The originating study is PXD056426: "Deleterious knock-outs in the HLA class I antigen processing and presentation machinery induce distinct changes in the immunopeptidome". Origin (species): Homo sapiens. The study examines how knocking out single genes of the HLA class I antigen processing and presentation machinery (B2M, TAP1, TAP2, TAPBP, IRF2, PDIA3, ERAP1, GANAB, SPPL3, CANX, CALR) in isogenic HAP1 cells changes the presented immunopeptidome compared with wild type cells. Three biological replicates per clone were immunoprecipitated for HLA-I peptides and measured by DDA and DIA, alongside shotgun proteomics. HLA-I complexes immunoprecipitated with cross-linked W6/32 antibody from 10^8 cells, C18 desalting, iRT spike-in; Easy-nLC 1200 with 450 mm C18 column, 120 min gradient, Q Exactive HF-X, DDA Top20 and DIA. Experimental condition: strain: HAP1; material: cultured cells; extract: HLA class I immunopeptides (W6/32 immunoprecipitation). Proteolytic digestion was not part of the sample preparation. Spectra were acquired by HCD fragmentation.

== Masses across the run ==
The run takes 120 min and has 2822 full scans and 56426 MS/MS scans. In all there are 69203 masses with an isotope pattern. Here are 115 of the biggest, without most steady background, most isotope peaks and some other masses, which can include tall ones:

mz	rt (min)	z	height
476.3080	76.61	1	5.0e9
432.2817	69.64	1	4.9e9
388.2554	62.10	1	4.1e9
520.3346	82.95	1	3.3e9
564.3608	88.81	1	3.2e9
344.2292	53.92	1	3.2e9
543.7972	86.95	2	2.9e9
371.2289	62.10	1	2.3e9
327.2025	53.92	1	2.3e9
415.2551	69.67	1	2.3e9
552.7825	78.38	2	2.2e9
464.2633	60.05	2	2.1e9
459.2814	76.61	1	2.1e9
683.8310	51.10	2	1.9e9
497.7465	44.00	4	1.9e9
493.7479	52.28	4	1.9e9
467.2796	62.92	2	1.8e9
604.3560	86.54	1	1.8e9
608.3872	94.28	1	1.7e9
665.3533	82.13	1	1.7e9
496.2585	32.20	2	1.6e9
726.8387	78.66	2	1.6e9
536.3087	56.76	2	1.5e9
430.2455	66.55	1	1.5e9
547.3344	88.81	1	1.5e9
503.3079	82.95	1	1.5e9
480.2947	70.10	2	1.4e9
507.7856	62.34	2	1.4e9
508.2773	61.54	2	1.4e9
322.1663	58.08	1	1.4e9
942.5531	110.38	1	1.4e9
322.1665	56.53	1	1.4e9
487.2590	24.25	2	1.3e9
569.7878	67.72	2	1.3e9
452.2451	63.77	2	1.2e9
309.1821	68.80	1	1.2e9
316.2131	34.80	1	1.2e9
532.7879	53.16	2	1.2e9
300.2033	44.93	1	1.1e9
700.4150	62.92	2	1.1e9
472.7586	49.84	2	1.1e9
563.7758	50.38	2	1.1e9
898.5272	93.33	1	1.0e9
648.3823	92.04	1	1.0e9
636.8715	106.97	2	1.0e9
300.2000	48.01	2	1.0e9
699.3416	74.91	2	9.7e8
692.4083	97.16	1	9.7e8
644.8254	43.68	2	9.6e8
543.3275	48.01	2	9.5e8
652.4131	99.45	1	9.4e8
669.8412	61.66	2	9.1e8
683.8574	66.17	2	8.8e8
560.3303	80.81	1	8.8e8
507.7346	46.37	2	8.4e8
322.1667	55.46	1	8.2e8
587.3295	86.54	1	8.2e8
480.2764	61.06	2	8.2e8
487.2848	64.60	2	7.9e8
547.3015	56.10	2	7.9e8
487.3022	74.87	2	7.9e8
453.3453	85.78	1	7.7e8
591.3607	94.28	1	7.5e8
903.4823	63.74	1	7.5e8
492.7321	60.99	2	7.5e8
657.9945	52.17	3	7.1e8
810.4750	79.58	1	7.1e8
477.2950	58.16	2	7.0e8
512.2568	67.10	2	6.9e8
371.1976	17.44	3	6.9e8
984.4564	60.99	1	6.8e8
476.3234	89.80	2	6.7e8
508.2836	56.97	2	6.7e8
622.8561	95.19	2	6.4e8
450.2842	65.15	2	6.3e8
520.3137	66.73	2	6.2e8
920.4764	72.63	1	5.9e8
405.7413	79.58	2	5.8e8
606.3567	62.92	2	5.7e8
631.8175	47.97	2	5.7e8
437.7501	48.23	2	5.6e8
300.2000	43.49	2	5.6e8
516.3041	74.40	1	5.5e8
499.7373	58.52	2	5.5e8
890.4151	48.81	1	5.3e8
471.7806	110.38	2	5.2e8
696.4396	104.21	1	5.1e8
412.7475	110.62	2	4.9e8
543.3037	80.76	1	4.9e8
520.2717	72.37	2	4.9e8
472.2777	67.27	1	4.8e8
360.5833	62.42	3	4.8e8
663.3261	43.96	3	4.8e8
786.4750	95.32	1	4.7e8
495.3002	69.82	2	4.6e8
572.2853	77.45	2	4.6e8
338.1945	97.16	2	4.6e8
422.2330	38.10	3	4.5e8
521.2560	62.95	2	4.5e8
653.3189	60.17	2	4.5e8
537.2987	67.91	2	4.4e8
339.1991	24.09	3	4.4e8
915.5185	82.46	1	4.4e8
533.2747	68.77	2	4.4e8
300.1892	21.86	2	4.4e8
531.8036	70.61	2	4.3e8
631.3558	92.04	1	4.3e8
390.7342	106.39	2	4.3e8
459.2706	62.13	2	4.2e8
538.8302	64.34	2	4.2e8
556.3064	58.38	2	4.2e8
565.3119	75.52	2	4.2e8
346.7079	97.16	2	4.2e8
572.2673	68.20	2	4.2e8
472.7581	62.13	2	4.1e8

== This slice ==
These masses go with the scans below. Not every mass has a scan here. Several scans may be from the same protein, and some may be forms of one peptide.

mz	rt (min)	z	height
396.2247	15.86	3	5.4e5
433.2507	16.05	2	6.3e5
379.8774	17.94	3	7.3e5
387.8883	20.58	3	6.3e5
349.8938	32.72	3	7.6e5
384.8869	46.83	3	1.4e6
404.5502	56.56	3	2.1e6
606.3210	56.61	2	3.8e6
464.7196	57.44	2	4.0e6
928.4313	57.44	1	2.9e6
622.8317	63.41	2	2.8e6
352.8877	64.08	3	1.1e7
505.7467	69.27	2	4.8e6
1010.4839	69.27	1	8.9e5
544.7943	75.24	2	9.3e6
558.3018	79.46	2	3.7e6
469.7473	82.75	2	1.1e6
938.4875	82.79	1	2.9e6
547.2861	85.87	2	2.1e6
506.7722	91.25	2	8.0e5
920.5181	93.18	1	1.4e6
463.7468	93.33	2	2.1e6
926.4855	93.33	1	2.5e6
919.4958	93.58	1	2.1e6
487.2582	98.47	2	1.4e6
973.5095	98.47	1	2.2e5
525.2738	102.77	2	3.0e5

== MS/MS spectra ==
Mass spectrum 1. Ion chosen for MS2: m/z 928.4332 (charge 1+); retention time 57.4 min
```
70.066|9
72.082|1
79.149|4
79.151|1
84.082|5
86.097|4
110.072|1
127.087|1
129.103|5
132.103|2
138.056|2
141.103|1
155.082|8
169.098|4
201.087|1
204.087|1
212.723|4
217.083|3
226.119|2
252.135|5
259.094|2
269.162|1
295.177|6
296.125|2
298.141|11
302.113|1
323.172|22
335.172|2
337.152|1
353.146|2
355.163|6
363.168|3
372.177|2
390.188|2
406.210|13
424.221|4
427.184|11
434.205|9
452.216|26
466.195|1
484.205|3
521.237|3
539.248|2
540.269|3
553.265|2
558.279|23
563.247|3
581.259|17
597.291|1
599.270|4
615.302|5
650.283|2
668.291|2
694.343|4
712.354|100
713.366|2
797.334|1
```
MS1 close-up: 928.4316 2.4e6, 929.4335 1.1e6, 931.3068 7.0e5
Peak assignments: [(132.103, "y1 +L"), (390.188, "y3 +EE"), (558.279, "y5 +PA"), (615.302, "y6 +G"), (712.354, "y7 +P"), (217.083, "b2 +SE"), (539.248, "b6"), (668.291, "b7 +E"), (797.334, "b8 +E"), (372.177, "y3-H2O"), (540.269, "y5-H2O"), (597.291, "y6-H2O"), (694.343, "y7-H2O"), (353.146, "b4-H2O"), (521.237, "b6-H2O"), (650.283, "b7-H2O"), (127.087, "internal-PG-CO"), (141.103, "internal-PA-CO"), (155.082, "internal-PG"), (169.098, "internal-PA"), (201.087, "internal-AE"), (226.119, "internal-GPA"), (252.135, "internal-PGP"), (259.094, "internal-EE"), (298.141, "internal-PAE"), (323.172, "internal-PGPA"), (355.163, "internal-GPAE"), (427.184, "internal-PAEE"), (452.216, "internal-PGPAE"), (581.259, "internal-PGPAEE"), (70.066, "imm(P)"), (86.097, "imm(L/I)")]
Call: SEPGPAEEL, probability 99%
Protein: ATP-dependent RNA helicase DHX8 (DHX8, Q14562)

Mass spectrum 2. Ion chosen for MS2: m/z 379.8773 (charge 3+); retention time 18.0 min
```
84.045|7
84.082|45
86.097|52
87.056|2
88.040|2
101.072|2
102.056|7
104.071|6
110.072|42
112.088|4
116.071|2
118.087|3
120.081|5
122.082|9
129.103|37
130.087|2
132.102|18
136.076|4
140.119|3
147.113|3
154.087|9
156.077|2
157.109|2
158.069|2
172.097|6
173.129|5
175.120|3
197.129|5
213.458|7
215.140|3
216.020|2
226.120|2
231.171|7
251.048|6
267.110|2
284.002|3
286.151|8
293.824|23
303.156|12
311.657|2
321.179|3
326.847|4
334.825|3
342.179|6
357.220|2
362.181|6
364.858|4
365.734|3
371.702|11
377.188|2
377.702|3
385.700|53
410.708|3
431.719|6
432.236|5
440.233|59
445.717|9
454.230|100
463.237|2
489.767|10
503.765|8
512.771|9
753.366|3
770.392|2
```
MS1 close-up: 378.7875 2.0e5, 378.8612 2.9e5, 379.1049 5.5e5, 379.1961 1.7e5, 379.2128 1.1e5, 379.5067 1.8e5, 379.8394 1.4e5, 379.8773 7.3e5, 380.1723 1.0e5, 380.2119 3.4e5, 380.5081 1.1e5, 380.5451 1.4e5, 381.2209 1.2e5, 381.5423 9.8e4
Peak assignments: [(132.102, "y1 +L"), (231.171, "y2 +V"), (286.151, "b2 +RE"), (321.179, "b5++ +QRA"), (770.392, "b6 +E"), (385.700, "b6++"), (454.230, "b7++ +H"), (503.765, "b8++ +V"), (753.366, "b6-NH3"), (377.188, "b6-NH3++"), (445.717, "b7-NH3++"), (267.110, "internal-EH"), (84.045, "imm(E-H2O)"), (86.097, "imm(L/I)"), (101.072, "imm(Q)"), (102.056, "imm(E)"), (110.072, "imm(H)"), (112.088, "imm(R-NH3)")]
Call: REQRAEHVL, probability 99%
Protein: Protocadherin-16 (DCHS1, Q96JQ0)

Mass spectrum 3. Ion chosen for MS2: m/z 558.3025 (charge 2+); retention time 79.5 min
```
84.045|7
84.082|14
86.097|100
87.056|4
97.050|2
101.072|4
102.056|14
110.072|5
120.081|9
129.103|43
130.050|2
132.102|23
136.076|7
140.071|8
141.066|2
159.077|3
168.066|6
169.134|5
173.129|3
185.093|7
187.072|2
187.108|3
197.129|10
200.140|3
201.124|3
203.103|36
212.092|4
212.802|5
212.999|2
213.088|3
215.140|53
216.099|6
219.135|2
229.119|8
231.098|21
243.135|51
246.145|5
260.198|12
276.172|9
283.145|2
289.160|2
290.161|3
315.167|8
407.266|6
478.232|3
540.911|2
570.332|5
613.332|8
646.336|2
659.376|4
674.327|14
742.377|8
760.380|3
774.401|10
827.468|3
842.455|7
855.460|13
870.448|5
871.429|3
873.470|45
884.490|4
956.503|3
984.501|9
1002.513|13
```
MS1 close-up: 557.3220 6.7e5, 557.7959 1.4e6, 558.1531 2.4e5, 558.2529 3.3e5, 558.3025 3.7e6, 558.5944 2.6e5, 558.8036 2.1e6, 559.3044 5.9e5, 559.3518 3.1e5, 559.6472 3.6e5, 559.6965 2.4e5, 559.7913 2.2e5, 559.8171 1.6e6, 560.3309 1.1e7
Peak assignments: [(132.102, "y1 +L"), (659.376, "y5"), (774.401, "y6 +D"), (873.470, "y7 +V"), (1002.513, "y8 +E"), (243.135, "b2 +LE"), (613.332, "b5 +VDR"), (855.460, "b7 +LE"), (984.501, "b8 +E"), (215.140, "a2"), (827.468, "a7"), (956.503, "a8"), (201.124, "internal-EV-CO"), (229.119, "internal-EV"), (84.045, "imm(E-H2O)"), (86.097, "imm(L/I)"), (102.056, "imm(E)")]
Call: LEVDRLEEL, probability 99%
Protein: Protein regulator of cytokinesis 1 (PRC1, O43663)

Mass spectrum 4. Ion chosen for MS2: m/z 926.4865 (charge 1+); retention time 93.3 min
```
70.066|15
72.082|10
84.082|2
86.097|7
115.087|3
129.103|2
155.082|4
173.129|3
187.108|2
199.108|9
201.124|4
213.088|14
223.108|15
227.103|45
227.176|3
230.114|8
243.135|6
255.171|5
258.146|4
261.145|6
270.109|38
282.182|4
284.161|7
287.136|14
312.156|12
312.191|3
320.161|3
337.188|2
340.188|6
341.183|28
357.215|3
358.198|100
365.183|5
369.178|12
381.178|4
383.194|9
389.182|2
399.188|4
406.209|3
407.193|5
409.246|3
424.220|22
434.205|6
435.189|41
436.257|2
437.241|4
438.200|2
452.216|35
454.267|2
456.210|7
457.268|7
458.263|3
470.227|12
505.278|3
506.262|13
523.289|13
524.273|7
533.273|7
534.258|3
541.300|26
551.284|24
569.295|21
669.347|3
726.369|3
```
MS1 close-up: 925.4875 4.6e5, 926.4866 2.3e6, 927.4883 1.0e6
Peak assignments: [(261.145, "y2 +EL"), (358.198, "y3 +P"), (457.268, "y4 +V"), (669.347, "y6 +PD"), (726.369, "y7 +G"), (201.124, "b2 +SL"), (258.146, "b3 +G"), (470.227, "b5 +PD"), (569.295, "b6 +V"), (243.135, "y2-H2O"), (340.188, "y3-H2O"), (337.188, "b4-H2O"), (452.216, "b5-H2O"), (551.284, "b6-H2O"), (173.129, "a2"), (541.300, "a6"), (270.109, "internal-GPD"), (312.156, "internal-PDV"), (369.178, "internal-GPDV"), (383.194, "internal-LGPD"), (70.066, "imm(P)"), (72.082, "imm(V)"), (86.097, "imm(L/I)")]
Call: SLGPDVPEL, probability 99%
Protein: ATP-dependent RNA helicase DHX8 (DHX8, Q14562)

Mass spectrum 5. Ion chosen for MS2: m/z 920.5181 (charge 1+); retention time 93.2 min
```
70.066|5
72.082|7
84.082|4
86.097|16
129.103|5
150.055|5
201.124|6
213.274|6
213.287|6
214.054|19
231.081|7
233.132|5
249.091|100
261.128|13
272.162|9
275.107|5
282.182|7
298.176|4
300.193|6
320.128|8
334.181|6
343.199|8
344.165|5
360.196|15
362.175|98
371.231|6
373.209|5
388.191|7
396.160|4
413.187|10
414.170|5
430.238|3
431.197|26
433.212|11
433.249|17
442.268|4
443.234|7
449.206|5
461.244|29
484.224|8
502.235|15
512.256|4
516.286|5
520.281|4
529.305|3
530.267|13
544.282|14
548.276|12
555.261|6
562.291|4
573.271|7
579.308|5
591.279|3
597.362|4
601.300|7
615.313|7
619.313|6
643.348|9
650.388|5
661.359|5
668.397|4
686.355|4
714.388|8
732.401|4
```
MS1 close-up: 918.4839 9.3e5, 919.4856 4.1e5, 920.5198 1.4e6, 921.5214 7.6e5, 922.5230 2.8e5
Peak assignments: [(249.091, "b2 +TM[Oxidation]"), (362.175, "b3 +I"), (461.244, "b4 +V"), (548.276, "b5 +S"), (661.359, "b6 +L"), (732.401, "b7 +A"), (442.268, "y5-H2O"), (298.176, "b3-CH4SO"), (443.234, "b4-H2O"), (530.267, "b5-H2O"), (597.362, "b6-CH4SO"), (643.348, "b6-H2O"), (668.397, "b7-CH4SO"), (714.388, "b7-H2O"), (334.181, "a3"), (433.249, "a4"), (520.281, "a5"), (201.124, "internal-SL"), (233.132, "internal-M[Oxidation]I-CO"), (261.128, "internal-M[Oxidation]I"), (272.162, "internal-SLA"), (282.182, "internal-IVS-H2O"), (300.193, "internal-IVS"), (343.199, "internal-SLAA"), (360.196, "internal-M[Oxidation]IV"), (371.231, "internal-VSLA"), (72.082, "imm(V)"), (86.097, "imm(L/I)")]
Call: TM[Oxidation]IVSLAAV, probability 99%
Protein: ADP-ribosylation factor-like protein 6-interacting protein 1 (ARL6IP1, Q15041)

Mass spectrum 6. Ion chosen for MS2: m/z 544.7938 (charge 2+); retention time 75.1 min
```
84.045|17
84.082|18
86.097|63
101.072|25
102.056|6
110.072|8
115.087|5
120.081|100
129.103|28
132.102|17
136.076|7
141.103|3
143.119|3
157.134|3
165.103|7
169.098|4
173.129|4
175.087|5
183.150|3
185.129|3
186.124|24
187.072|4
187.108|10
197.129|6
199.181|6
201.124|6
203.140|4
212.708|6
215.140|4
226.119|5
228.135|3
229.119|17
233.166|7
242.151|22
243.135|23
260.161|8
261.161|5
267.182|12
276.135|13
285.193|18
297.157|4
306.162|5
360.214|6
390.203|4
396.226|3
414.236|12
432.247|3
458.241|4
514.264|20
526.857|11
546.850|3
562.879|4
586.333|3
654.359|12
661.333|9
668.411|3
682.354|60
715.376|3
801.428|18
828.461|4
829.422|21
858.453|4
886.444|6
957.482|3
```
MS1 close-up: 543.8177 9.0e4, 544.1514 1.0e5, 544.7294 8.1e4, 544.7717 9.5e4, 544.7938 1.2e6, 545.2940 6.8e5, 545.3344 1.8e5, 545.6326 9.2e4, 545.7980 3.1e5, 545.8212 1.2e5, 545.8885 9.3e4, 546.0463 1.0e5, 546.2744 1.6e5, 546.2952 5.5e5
Peak assignments: [(132.102, "y1 +L"), (260.161, "y2 +Q"), (514.264, "b4"), (306.162, "b5++ +P"), (682.354, "b6 +A"), (829.422, "b7 +F"), (957.482, "b8 +Q"), (242.151, "y2-H2O"), (243.135, "y2-NH3"), (390.203, "y3-NH3"), (297.157, "b5-H2O++"), (654.359, "a6"), (801.428, "a7"), (141.103, "internal-PA-CO"), (169.098, "internal-PA"), (201.124, "internal-EV-CO"), (229.119, "internal-EV"), (276.135, "internal-FQ"), (84.045, "imm(E-H2O)"), (86.097, "imm(L/I)"), (101.072, "imm(Q)"), (102.056, "imm(E)"), (120.081, "imm(F)")]
Call: REVEPAFQL, probability 99%
Protein: Protocadherin-16 (DCHS1, Q96JQ0)

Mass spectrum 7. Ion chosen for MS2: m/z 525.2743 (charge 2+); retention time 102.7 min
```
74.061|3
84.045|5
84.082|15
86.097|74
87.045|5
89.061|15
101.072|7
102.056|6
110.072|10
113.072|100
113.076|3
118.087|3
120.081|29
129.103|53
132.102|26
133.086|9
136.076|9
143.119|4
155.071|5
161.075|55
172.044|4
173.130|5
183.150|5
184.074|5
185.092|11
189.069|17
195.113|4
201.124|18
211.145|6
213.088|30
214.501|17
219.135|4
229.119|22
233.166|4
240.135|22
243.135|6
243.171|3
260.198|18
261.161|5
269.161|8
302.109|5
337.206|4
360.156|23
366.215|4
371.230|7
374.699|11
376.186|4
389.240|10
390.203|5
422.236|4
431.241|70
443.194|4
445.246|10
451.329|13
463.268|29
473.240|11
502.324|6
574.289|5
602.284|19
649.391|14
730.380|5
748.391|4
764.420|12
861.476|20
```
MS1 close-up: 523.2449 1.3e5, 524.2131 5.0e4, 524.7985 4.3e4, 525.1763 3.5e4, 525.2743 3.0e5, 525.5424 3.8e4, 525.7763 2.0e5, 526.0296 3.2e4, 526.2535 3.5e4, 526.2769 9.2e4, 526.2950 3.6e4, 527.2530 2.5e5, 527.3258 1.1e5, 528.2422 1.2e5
Peak assignments: [(132.102, "y1 +L"), (260.198, "y2 +K"), (389.240, "y3 +E"), (502.324, "y4 +L"), (649.391, "y5 +F"), (764.420, "y6 +D"), (861.476, "y7 +P"), (431.241, "y7++"), (189.069, "b2 +GM"), (243.171, "y2-NH3"), (371.230, "y3-H2O"), (422.236, "y7-H2O++"), (161.075, "a2"), (360.156, "internal-PDF"), (376.186, "internal-DFL"), (390.203, "internal-FLE"), (473.240, "internal-PDFL"), (602.284, "internal-PDFLE"), (730.380, "internal-PDFLEK"), (84.045, "imm(E-H2O)"), (84.082, "imm(K-NH3)"), (86.097, "imm(L/I)"), (102.056, "imm(E)"), (120.081, "imm(F)")]
Call: GMPDFLEKL, probability 99%
Protein: StAR-related lipid transfer protein 7, mitochondrial (STARD7, Q9NQZ5)

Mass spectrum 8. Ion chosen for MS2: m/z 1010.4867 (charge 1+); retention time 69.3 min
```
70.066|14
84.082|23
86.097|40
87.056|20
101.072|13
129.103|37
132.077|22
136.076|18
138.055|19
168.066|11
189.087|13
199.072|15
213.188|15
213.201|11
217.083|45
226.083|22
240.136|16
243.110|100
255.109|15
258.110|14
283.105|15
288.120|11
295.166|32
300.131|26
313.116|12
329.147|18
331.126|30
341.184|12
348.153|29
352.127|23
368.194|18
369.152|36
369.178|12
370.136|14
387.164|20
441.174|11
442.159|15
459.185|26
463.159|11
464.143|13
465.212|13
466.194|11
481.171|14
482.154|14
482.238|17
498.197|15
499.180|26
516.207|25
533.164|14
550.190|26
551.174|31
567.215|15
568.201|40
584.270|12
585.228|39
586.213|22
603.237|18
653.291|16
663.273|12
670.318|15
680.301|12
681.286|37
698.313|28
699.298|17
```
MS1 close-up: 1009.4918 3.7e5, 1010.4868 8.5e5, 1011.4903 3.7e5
Peak assignments: [(295.166, "y2 +YL"), (217.083, "b2 +SE"), (331.126, "b3 +N"), (459.185, "b4 +Q"), (516.207, "b5 +G"), (603.237, "b6 +S"), (441.174, "b4-H2O"), (442.159, "b4-NH3"), (498.197, "b5-H2O"), (499.180, "b5-NH3"), (585.228, "b6-H2O"), (586.213, "b6-NH3"), (698.313, "b7-H2O"), (699.298, "b7-NH3"), (189.087, "a2"), (300.131, "internal-NQG"), (387.164, "internal-NQGS"), (86.097, "imm(L/I)"), (87.056, "imm(N)"), (101.072, "imm(Q)"), (136.076, "imm(Y)")]
Call: SENQGSIYL, probability 99%
Protein: RNA exonuclease 5 (REXO5, Q96IC2)

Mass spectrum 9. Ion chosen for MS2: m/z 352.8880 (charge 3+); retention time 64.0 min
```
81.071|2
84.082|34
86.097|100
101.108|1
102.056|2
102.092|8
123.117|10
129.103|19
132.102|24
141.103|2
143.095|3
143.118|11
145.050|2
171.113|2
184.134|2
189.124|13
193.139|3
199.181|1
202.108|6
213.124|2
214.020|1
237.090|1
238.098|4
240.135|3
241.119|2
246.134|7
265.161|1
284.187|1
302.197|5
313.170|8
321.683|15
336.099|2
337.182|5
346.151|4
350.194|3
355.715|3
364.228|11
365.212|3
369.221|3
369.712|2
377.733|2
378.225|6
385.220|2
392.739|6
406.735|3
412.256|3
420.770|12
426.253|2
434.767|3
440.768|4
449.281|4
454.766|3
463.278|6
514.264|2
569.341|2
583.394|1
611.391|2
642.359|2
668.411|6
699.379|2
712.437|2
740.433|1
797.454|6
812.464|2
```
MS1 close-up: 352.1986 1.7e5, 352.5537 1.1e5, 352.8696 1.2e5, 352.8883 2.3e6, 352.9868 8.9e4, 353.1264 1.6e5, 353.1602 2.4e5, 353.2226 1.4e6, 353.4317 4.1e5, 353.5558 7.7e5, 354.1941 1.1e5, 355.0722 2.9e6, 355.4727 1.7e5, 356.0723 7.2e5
Peak assignments: [(132.102, "y1 +L"), (385.220, "b3 +RLD"), (514.264, "b4 +E"), (642.359, "b5 +K"), (321.683, "b5++"), (378.225, "b6++ +L"), (812.464, "b7 +G"), (406.735, "b7++"), (463.278, "b8++ +I"), (313.170, "b5-NH3++"), (369.221, "b6-H2O++"), (369.712, "b6-NH3++"), (454.766, "b8-NH3++"), (143.118, "internal-LG-CO"), (171.113, "internal-LG"), (84.082, "imm(K-NH3)"), (86.097, "imm(L/I)"), (101.108, "imm(K)"), (102.056, "imm(E)")]
Call: RLDEKLGIL, probability 90%
Protein: Protein PRRC2C (PRRC2C, Q9Y520)

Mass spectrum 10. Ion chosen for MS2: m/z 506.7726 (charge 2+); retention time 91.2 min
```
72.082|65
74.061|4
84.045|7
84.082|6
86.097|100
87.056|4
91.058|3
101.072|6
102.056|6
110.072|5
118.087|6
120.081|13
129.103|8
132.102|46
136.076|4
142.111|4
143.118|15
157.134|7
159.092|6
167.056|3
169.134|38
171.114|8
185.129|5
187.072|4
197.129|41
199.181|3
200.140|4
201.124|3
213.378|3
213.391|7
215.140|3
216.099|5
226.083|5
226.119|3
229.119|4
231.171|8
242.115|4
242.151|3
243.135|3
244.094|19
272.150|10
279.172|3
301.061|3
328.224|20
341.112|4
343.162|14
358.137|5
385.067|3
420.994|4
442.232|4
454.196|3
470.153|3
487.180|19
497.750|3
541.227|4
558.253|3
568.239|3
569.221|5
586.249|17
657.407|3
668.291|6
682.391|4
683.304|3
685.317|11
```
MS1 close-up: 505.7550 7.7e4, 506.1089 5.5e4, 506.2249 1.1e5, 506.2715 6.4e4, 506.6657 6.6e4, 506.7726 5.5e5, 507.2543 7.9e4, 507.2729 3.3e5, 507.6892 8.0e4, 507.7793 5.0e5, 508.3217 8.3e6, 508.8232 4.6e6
Peak assignments: [(132.102, "y1 +L"), (231.171, "y2 +V"), (328.224, "y3 +P"), (244.094, "b2 +NE"), (358.137, "b3 +N"), (487.180, "b4 +E"), (586.249, "b5 +V"), (685.317, "b6 +V"), (226.083, "b2-H2O"), (341.112, "b3-NH3"), (470.153, "b4-NH3"), (568.239, "b5-H2O"), (569.221, "b5-NH3"), (668.291, "b6-NH3"), (87.056, "a1"), (216.099, "a2"), (558.253, "a5"), (169.134, "internal-VP-CO"), (197.129, "internal-VP"), (201.124, "internal-EV-CO"), (229.119, "internal-EV"), (343.162, "internal-NEV"), (442.232, "internal-NEVV"), (72.082, "imm(V)"), (84.045, "imm(E-H2O)"), (86.097, "imm(L/I)"), (102.056, "imm(E)")]
Call: NENEVVPVL, probability 99%
Protein: Protein PRRC2C (PRRC2C, Q9Y520)

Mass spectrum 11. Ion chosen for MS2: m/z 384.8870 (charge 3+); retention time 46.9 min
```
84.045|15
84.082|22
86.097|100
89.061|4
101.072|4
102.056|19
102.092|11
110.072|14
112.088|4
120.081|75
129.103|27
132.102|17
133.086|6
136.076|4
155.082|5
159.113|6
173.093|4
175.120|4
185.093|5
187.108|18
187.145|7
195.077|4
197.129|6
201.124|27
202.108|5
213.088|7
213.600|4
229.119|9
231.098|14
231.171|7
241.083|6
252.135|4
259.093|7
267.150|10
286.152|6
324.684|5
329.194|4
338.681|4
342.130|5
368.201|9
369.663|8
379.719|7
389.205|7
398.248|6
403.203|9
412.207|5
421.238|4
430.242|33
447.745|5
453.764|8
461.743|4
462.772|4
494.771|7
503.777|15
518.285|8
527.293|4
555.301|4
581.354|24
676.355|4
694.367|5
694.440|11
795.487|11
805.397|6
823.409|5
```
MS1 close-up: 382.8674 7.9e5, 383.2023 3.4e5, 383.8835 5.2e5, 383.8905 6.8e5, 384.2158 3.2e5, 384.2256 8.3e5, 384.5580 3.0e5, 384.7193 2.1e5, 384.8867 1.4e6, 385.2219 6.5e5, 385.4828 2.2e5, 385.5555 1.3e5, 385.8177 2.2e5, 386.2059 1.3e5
Peak assignments: [(132.102, "y1 +L"), (231.171, "y2 +V"), (581.354, "y5 +GRH"), (694.440, "y6 +I"), (795.487, "y7 +T"), (398.248, "y7++"), (462.772, "y8++ +E"), (527.293, "y9++ +E"), (229.119, "b2 +VE"), (461.743, "b8++"), (453.764, "y8-H2O++"), (518.285, "y9-H2O++"), (201.124, "a2"), (84.045, "imm(E-H2O)"), (86.097, "imm(L/I)"), (102.056, "imm(E)"), (110.072, "imm(H)"), (112.088, "imm(R-NH3)")]
Call: VEETIGRHVL, probability 98%
Protein: A-kinase anchor protein 9 (AKAP9, Q99996)

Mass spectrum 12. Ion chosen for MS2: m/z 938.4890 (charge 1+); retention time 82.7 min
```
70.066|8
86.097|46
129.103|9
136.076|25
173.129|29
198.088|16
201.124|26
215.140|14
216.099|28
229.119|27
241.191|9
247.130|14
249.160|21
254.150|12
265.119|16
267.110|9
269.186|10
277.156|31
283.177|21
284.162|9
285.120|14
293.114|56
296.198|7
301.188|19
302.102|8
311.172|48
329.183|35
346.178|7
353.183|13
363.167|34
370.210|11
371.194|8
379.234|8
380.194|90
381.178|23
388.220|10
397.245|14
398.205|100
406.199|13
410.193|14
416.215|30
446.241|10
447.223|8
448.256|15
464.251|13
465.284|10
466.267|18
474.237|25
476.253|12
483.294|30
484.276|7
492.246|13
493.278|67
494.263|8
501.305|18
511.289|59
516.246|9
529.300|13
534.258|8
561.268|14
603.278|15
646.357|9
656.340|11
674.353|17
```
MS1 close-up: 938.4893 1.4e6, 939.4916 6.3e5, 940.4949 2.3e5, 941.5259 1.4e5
Peak assignments: [(247.130, "y2 +EV"), (410.193, "y3 +Y"), (201.124, "b2 +SI"), (416.215, "b5 +GGT"), (529.300, "b6 +L"), (229.119, "y2-H2O"), (398.205, "b5-H2O"), (511.289, "b6-H2O"), (674.353, "b7-H2O"), (173.129, "a2"), (388.220, "a5"), (501.305, "a6"), (198.088, "internal-GGT-H2O"), (216.099, "internal-GGT"), (329.183, "internal-IGGT"), (406.199, "internal-LYE"), (86.097, "imm(L/I)"), (136.076, "imm(Y)")]
Call: SIGGTLYEV, probability 95%
Protein: S1 RNA-binding domain-containing protein 1 (SRBD1, Q8N5C6)

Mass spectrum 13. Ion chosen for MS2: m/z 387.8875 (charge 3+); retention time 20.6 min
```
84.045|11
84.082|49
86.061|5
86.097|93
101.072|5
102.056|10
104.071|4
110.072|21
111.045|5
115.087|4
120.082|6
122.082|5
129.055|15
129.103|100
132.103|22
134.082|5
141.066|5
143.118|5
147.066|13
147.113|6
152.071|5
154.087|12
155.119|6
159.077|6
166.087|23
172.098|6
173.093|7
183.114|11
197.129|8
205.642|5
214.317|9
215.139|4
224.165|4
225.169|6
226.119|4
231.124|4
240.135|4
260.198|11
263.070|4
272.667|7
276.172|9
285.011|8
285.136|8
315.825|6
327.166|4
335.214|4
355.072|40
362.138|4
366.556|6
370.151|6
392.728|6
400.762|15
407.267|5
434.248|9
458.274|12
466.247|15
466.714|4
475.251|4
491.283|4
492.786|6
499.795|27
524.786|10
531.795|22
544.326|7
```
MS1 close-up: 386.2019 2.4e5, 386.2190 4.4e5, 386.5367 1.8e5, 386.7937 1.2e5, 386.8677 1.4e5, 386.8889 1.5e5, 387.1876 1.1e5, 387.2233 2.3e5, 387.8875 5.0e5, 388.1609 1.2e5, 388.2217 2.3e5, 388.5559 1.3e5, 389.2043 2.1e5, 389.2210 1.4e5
Peak assignments: [(132.103, "y1 +L"), (260.198, "y2 +K"), (407.267, "y3 +F"), (544.326, "y4 +H"), (272.667, "y4++"), (400.762, "y6++ +KK"), (458.274, "y7++ +D"), (531.795, "y8++ +M[Oxidation]"), (362.138, "b3 +VM[Oxidation]D"), (499.795, "y8-CH4SO++"), (183.114, "b2-CH4SO"), (366.556, "precursor-CH4SO+++"), (84.082, "imm(K-NH3)"), (86.097, "imm(L/I)"), (110.072, "imm(H)"), (120.082, "imm(F)")]
Call: VM[Oxidation]DKKHFKL, probability 99%
Protein: StAR-related lipid transfer protein 7, mitochondrial (STARD7, Q9NQZ5)

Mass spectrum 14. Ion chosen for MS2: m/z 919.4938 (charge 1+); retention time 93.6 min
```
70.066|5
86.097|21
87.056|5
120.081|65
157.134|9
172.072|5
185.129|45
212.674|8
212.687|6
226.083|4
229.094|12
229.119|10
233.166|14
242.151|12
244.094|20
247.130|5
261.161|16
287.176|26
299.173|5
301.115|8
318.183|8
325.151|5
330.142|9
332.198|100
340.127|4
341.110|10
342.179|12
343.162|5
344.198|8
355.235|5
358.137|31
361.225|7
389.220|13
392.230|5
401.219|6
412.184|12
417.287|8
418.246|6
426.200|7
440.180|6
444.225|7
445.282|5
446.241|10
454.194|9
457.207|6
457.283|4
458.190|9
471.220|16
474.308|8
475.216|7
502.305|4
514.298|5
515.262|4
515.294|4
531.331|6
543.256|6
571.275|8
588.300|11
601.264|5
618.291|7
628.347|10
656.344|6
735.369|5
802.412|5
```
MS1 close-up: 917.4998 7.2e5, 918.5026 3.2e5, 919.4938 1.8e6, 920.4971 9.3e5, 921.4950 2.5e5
Peak assignments: [(247.130, "y2 +EV"), (475.216, "y5 +GGN"), (588.300, "y6 +L"), (735.369, "y7 +F"), (185.129, "b2 +AL"), (332.198, "b3 +F"), (445.282, "b4 +L"), (502.305, "b5 +G"), (802.412, "b8 +GNE"), (229.119, "y2-H2O"), (343.162, "y3-H2O"), (457.207, "y5-H2O"), (458.190, "y5-NH3"), (571.275, "y6-NH3"), (656.344, "b7-NH3"), (157.134, "a2"), (417.287, "a4"), (474.308, "a5"), (172.072, "internal-GN"), (226.083, "internal-NE-H2O"), (229.094, "internal-GGN"), (233.166, "internal-LF-CO"), (244.094, "internal-NE"), (261.161, "internal-LF"), (301.115, "internal-GNE"), (318.183, "internal-FLG"), (342.179, "internal-LGGN"), (358.137, "internal-GGNE"), (86.097, "imm(L/I)"), (87.056, "imm(N)"), (120.081, "imm(F)")]
Call: ALFLGGNEV, probability 99%
Protein: Erythroid differentiation-related factor 1 (EDRF1, Q3B7T1)

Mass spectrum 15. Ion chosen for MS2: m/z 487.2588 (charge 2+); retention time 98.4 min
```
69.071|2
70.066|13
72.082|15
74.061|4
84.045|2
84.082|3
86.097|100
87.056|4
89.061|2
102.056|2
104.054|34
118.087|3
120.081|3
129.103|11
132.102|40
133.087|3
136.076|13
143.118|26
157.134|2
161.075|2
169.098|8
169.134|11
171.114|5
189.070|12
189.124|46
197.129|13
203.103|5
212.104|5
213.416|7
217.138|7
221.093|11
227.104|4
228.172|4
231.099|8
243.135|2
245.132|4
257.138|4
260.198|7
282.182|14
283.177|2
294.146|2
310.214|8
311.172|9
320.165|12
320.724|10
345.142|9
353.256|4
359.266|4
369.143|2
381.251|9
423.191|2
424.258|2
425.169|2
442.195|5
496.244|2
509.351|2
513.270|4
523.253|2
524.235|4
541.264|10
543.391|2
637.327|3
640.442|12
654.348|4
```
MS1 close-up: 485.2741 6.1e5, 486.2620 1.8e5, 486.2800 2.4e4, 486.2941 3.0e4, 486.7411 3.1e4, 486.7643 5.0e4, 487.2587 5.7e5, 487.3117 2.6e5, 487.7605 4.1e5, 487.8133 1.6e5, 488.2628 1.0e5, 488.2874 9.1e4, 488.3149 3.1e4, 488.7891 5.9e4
Peak assignments: [(132.102, "y1 +L"), (189.124, "y2 +G"), (320.165, "y3 +M"), (231.099, "b2 +TE"), (345.142, "b3 +N"), (442.195, "b4 +P"), (541.264, "b5 +V"), (654.348, "b6 +I"), (171.114, "y2-H2O"), (425.169, "b4-NH3"), (523.253, "b5-H2O"), (524.235, "b5-NH3"), (637.327, "b6-NH3"), (74.061, "a1"), (203.103, "a2"), (513.270, "a5"), (161.075, "internal-MG-CO"), (169.134, "internal-PV-CO"), (189.070, "internal-MG"), (197.129, "internal-PV"), (212.104, "internal-NP"), (217.138, "internal-IM-CO"), (245.132, "internal-IM"), (310.214, "internal-PVI"), (311.172, "internal-NPV"), (424.258, "internal-NPVI"), (70.066, "imm(P)"), (72.082, "imm(V)"), (84.045, "imm(E-H2O)"), (86.097, "imm(L/I)"), (87.056, "imm(N)"), (102.056, "imm(E)"), (104.054, "imm(M)")]
Call: TENPVIMGL, probability 99%
Protein: Probable ATP-dependent RNA helicase DDX6 (DDX6, P26196)

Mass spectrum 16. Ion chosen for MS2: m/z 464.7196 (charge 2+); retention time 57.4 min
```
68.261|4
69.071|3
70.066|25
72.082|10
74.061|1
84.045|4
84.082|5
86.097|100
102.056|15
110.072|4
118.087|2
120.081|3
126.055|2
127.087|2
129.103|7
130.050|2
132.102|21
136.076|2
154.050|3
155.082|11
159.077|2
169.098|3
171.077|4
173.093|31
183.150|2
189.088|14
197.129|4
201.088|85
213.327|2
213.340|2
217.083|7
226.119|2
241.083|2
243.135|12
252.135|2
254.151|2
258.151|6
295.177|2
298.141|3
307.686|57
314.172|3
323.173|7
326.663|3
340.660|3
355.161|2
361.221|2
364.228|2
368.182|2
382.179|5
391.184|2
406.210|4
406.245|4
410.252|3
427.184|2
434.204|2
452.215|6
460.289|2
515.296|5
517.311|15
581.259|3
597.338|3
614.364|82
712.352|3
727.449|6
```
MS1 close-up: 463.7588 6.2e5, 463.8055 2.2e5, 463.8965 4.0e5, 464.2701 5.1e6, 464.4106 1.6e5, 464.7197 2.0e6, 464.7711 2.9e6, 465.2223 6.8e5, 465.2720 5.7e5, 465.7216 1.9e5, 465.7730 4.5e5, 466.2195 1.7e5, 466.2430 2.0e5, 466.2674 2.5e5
The same neutral mass as scan 1, at another charge and at about the same time. The peaks in common include that scan's b2, y1 and y7.
Peak assignments: [(132.102, "y1 +L"), (712.352, "y7"), (217.083, "b2 +SE"), (243.135, "y2-H2O"), (189.088, "a2"), (226.119, "internal-GPA"), (252.135, "internal-PGP"), (298.141, "internal-PAE"), (323.173, "internal-PGPA"), (355.161, "internal-GPAE"), (427.184, "internal-PAEE"), (452.215, "internal-PGPAE"), (581.259, "internal-PGPAEE"), (70.066, "imm(P)"), (84.045, "imm(E-H2O)"), (86.097, "imm(L/I)"), (102.056, "imm(E)")]
Call: SEPGPAEEL, probability 65%
Protein: ATP-dependent RNA helicase DHX8 (DHX8, Q14562), if the peptide is right
Another precursor seems to contribute: AEIPGVRSV/2 at m/z 464.27, with y1 118.087, b2 201.088, b3 314.172, y3 361.221, y4 460.289, y5 517.311, y6 614.364, y7 727.449

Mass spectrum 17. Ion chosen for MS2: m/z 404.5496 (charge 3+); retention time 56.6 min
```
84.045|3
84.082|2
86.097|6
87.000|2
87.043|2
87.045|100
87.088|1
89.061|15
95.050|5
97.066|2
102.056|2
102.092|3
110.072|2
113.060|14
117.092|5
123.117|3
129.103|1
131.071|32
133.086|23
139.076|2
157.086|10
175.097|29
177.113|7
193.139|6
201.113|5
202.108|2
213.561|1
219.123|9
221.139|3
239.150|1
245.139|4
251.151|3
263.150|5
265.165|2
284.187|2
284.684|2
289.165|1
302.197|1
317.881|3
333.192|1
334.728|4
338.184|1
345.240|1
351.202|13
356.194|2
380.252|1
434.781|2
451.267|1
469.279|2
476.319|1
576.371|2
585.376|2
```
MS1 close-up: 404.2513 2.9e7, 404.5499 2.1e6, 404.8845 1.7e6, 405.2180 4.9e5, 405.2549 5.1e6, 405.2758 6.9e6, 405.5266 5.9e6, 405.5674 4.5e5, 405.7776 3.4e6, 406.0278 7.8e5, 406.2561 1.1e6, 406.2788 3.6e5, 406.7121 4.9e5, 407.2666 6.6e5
Peak assignments: [(356.194, "y3 +HSL"), (469.279, "y4 +L"), (338.184, "y3-H2O"), (451.267, "y4-H2O"), (84.045, "imm(E-H2O)"), (84.082, "imm(K-NH3)"), (86.097, "imm(L/I)"), (102.056, "imm(E)"), (110.072, "imm(H)")]
Call: KEDQEILHSL, probability 60%
Protein: Erythroid differentiation-related factor 1 (EDRF1, Q3B7T1), if the peptide is right

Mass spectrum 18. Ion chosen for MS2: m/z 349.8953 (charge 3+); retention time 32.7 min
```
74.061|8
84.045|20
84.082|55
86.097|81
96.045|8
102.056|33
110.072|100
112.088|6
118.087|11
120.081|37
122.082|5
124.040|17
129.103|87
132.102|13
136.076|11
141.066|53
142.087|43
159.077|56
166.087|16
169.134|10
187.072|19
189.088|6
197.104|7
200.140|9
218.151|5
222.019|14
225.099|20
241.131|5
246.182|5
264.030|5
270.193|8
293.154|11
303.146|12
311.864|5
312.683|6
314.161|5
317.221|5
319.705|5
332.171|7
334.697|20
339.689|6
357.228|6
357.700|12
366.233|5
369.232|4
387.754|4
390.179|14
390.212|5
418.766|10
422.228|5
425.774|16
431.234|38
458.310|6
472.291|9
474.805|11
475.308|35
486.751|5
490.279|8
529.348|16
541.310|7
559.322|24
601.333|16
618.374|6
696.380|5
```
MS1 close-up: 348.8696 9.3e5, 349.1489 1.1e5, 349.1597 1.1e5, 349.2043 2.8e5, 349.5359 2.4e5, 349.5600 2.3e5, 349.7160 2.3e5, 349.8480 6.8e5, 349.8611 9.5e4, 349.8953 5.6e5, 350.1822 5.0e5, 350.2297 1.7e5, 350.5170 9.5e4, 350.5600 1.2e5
Peak assignments: [(118.087, "y1 +V"), (246.182, "y2 +K"), (317.221, "y3 +A"), (270.193, "b2 +RL"), (490.279, "b4 +YG"), (618.374, "b5 +K"), (366.233, "b6++ +L"), (357.228, "b6-H2O++"), (84.082, "imm(K-NH3)"), (86.097, "imm(L/I)"), (112.088, "imm(R-NH3)"), (136.076, "imm(Y)")]
Call: RLYGKLAKV, probability 90%
Protein: PCNA-interacting partner (PARPBP, Q9NWS1)

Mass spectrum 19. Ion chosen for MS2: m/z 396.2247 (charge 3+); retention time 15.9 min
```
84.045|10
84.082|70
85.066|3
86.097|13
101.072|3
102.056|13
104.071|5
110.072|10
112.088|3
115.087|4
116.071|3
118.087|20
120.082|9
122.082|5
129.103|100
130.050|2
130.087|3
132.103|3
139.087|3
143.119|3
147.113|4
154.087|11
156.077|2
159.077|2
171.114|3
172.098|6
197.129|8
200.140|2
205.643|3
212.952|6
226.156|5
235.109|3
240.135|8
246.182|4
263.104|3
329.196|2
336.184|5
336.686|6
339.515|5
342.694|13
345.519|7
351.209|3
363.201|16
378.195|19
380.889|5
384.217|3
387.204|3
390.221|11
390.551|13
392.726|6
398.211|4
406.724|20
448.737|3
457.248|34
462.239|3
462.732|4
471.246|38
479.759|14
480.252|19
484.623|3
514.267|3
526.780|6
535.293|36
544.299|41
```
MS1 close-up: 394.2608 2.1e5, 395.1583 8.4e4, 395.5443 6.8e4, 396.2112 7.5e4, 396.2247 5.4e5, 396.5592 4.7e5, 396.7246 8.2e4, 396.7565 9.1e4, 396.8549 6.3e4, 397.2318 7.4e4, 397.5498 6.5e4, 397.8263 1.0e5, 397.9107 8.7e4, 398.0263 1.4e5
Peak assignments: [(118.087, "y1 +V"), (246.182, "y2 +K"), (342.694, "b5++"), (406.724, "b6++ +Q"), (471.246, "b7++ +E"), (535.293, "b8++ +K"), (398.211, "b6-NH3++"), (462.239, "b7-H2O++"), (462.732, "b7-NH3++"), (526.780, "b8-NH3++"), (390.221, "precursor-H2O+++"), (390.551, "precursor-NH3+++"), (84.045, "imm(E-H2O)"), (84.082, "imm(K-NH3)"), (86.097, "imm(L/I)"), (101.072, "imm(Q)"), (102.056, "imm(E)"), (112.088, "imm(R-NH3)")]
Call: RLREEQEKV, probability 98%
Protein: Unconventional prefoldin RPB5 interactor 1 (URI1, O94763)

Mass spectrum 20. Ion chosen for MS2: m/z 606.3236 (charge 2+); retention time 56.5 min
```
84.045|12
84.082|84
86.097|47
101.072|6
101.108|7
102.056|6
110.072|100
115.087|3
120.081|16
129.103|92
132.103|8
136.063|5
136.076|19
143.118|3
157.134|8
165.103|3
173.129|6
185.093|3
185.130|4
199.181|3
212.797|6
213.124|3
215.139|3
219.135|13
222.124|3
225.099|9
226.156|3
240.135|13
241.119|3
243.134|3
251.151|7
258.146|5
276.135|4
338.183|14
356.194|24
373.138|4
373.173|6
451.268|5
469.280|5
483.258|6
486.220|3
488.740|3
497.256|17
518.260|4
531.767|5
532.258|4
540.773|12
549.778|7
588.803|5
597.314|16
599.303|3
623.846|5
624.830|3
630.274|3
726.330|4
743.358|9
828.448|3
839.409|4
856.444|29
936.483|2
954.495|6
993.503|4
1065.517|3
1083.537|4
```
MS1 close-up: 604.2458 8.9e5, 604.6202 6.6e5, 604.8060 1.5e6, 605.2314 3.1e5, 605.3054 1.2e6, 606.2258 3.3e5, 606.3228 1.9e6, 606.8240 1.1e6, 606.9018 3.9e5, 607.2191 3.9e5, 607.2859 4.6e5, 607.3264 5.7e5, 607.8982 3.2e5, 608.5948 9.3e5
Peak assignments: [(132.103, "y1 +L"), (219.135, "y2 +S"), (356.194, "y3 +H"), (469.280, "y4 +L"), (954.495, "y8"), (1083.537, "y9 +E"), (258.146, "b2 +KE"), (373.173, "b3 +D"), (630.274, "b5 +QE"), (743.358, "b6 +I"), (856.444, "b7 +L"), (993.503, "b8 +H"), (497.256, "b8++"), (540.773, "b9++ +S"), (338.183, "y3-H2O"), (451.268, "y4-H2O"), (936.483, "y8-H2O"), (1065.517, "y9-H2O"), (240.135, "b2-H2O"), (241.119, "b2-NH3"), (726.330, "b6-NH3"), (488.740, "b8-NH3++"), (531.767, "b9-H2O++"), (532.258, "b9-NH3++"), (101.108, "a1"), (828.448, "a7"), (597.314, "precursor-H2O++"), (215.139, "internal-EI-CO"), (225.099, "internal-HS"), (243.134, "internal-EI"), (251.151, "internal-LH"), (373.138, "internal-EDQ"), (486.220, "internal-DQEI"), (84.045, "imm(E-H2O)"), (84.082, "imm(K-NH3)"), (86.097, "imm(L/I)"), (101.072, "imm(Q)"), (102.056, "imm(E)"), (110.072, "imm(H)")]
Call: KEDQEILHSL, probability 90%
Protein: Erythroid differentiation-related factor 1 (EDRF1, Q3B7T1)

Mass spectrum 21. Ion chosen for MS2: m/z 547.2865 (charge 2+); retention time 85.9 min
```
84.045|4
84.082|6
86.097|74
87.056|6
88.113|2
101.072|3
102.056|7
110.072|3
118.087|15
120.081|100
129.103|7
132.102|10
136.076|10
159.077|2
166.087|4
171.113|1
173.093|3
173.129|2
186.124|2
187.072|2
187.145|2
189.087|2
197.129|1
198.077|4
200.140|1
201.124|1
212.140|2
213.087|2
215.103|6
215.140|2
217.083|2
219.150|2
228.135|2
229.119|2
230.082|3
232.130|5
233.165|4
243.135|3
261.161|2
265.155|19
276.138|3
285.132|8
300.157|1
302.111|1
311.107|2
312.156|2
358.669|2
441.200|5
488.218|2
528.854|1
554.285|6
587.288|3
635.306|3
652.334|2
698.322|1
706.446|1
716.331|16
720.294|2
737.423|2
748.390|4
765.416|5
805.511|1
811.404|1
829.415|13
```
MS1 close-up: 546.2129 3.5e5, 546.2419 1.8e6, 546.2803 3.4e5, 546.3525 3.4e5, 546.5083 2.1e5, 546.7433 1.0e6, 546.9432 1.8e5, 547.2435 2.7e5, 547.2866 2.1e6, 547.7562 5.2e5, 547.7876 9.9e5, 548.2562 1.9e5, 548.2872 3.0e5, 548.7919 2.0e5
Peak assignments: [(118.087, "y1 +V"), (265.155, "y2 +F"), (276.138, "b2 +KM[Oxidation]"), (488.218, "b4 +PD"), (587.288, "b5 +V"), (716.331, "b6 +E"), (358.669, "b6++"), (829.415, "b7 +L"), (212.140, "b2-CH4SO"), (652.334, "b6-CH4SO"), (698.322, "b6-H2O"), (765.416, "b7-CH4SO"), (811.404, "b7-H2O"), (201.124, "internal-VE-CO"), (213.087, "internal-PD"), (215.103, "internal-DV"), (215.140, "internal-EL-CO"), (229.119, "internal-VE"), (233.165, "internal-LF-CO"), (243.135, "internal-EL"), (261.161, "internal-LF"), (312.156, "internal-PDV"), (441.200, "internal-PDVE"), (554.285, "internal-PDVEL"), (84.045, "imm(E-H2O)"), (84.082, "imm(K-NH3)"), (86.097, "imm(L/I)"), (102.056, "imm(E)"), (120.081, "imm(F)")]
Call: KM[Oxidation]PDVELFV, probability 99%
Protein: Protein O-glucosyltransferase 2 (POGLUT2, Q6UW63)

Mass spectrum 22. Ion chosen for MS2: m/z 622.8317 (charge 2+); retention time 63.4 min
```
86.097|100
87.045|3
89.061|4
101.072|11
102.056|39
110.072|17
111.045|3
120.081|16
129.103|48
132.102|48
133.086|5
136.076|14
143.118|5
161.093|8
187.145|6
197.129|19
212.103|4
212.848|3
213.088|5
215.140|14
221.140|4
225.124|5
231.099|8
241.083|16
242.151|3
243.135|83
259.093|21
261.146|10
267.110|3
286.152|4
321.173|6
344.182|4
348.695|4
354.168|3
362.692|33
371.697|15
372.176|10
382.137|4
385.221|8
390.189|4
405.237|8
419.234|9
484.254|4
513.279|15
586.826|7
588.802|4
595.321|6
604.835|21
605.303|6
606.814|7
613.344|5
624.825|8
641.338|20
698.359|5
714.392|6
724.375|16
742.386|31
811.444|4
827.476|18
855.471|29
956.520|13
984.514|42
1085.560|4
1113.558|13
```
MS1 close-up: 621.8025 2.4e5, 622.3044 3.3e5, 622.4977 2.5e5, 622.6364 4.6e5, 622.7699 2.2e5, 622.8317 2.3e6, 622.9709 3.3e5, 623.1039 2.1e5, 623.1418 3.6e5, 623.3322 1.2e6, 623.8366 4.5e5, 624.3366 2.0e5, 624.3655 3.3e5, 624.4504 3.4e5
Peak assignments: [(132.102, "y1 +L"), (261.146, "y2 +E"), (390.189, "y3 +E"), (286.152, "b2 +RE"), (385.221, "b3 +V"), (513.279, "b4 +Q"), (641.338, "b5 +Q"), (321.173, "b5++"), (742.386, "b6 +T"), (371.697, "b6++"), (855.471, "b7 +L"), (984.514, "b8 +E"), (1113.558, "b9 +E"), (243.135, "y2-H2O"), (372.176, "y3-H2O"), (724.375, "b6-H2O"), (362.692, "b6-H2O++"), (419.234, "b7-H2O++"), (613.344, "a5"), (714.392, "a6"), (827.476, "a7"), (956.520, "a8"), (1085.560, "a9"), (187.145, "internal-TL-CO"), (197.129, "internal-TL-H2O"), (215.140, "internal-TL"), (231.099, "internal-EE-CO"), (241.083, "internal-EE-H2O"), (259.093, "internal-EE"), (344.182, "internal-TLE"), (86.097, "imm(L/I)"), (101.072, "imm(Q)"), (102.056, "imm(E)")]
Call: REVQQTLEEL, probability 99%
Protein: S1 RNA-binding domain-containing protein 1 (SRBD1, Q8N5C6)

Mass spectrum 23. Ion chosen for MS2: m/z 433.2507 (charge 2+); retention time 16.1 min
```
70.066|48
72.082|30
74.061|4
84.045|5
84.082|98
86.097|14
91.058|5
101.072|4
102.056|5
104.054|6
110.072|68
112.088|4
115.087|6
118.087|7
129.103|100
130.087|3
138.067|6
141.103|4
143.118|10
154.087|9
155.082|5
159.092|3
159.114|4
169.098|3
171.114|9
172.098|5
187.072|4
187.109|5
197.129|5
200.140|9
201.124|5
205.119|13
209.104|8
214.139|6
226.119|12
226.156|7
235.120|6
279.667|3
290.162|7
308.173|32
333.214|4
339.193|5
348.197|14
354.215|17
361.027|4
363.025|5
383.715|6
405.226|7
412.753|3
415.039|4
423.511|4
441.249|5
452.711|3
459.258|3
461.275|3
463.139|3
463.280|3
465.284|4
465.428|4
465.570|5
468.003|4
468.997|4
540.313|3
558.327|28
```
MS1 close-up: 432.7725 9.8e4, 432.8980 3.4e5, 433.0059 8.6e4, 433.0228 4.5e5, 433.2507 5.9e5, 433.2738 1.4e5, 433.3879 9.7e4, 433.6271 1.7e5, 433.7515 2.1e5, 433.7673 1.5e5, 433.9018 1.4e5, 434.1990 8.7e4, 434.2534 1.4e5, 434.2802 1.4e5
Peak assignments: [(118.087, "y1 +V"), (205.119, "y2 +S"), (333.214, "y3 +K"), (461.275, "y5 +GA"), (558.327, "y6 +P"), (279.667, "y6++"), (348.197, "y7++ +H"), (383.715, "y8++ +A"), (171.114, "b2 +VA"), (308.173, "b3 +H"), (405.226, "b4 +P"), (187.109, "y2-H2O"), (540.313, "y6-H2O"), (339.193, "y7-H2O++"), (290.162, "b3-H2O"), (143.118, "a2"), (155.082, "internal-PG"), (200.140, "internal-AK"), (209.104, "internal-AH"), (226.119, "internal-PGA"), (235.120, "internal-HP"), (354.215, "internal-PGAK"), (441.249, "internal-PGAKS"), (70.066, "imm(P)"), (72.082, "imm(V)"), (84.082, "imm(K-NH3)"), (110.072, "imm(H)")]
Call: VAHPGAKSV, probability 99%
Protein: Protocadherin-16 (DCHS1, Q96JQ0)

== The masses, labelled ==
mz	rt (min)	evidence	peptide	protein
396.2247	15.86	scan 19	RLREEQEKV	URI1
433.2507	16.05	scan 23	VAHPGAKSV	DCHS1
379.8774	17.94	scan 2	REQRAEHVL	DCHS1
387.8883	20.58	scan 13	VM[Oxidation]DKKHFKL	STARD7
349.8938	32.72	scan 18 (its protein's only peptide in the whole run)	RLYGKLAKV	PARPBP (rests on one peptide)
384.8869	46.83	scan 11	VEETIGRHVL	AKAP9
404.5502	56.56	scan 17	KEDQEILHSL (uncertain)	EDRF1, if the peptide is right
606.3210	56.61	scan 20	KEDQEILHSL	EDRF1
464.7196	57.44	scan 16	SEPGPAEEL (uncertain)	DHX8, if the peptide is right
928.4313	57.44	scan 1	SEPGPAEEL	DHX8
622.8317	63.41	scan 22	REVQQTLEEL	SRBD1
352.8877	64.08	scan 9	RLDEKLGIL	PRRC2C
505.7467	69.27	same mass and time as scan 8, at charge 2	SENQGSIYL	REXO5
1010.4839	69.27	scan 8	SENQGSIYL	REXO5
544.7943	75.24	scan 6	REVEPAFQL	DCHS1
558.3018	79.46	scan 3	LEVDRLEEL	PRC1
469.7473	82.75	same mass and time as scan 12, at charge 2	SIGGTLYEV	SRBD1
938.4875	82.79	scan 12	SIGGTLYEV	SRBD1
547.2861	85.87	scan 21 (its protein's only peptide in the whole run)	KM[Oxidation]PDVELFV	POGLUT2 (rests on one peptide)
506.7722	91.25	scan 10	NENEVVPVL	PRRC2C
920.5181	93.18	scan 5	TM[Oxidation]IVSLAAV	ARL6IP1
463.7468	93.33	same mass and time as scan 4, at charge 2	SLGPDVPEL	DHX8
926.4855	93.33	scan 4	SLGPDVPEL	DHX8
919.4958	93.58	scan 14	ALFLGGNEV	EDRF1
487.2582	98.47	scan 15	TENPVIMGL	DDX6
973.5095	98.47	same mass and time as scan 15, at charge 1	TENPVIMGL	DDX6
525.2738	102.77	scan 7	GMPDFLEKL	STARD7

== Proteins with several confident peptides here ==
- Scans 1 and 4: 2 peptides of ATP-dependent RNA helicase DHX8 (DHX8, Q14562). These scans cover residues 14-22 and 799-807 of its 1220 residues. Scan 16 may belong here too.
- Scans 2, 6 and 23: 3 peptides of Protocadherin-16 (DCHS1, Q96JQ0). These scans cover residues 1609-1617, 1815-1823 and 3208-3216 of its 3298 residues.
- Scans 7 and 13: 2 peptides of StAR-related lipid transfer protein 7, mitochondrial (STARD7, Q9NQZ5). These scans cover residues 144-152 and 310-318 of its 370 residues.
- Scans 9 and 10: 2 peptides of Protein PRRC2C (PRRC2C, Q9Y520). These scans cover residues 487-495 and 2064-2072 of its 2896 residues.
- Scans 12 and 22: 2 peptides of S1 RNA-binding domain-containing protein 1 (SRBD1, Q8N5C6). These scans cover residues 262-271 and 842-850 of its 995 residues.
- Scans 14 and 20: 2 peptides of Erythroid differentiation-related factor 1 (EDRF1, Q3B7T1). These scans cover residues 39-47 and 774-783 of its 1238 residues. Scan 17 may belong here too.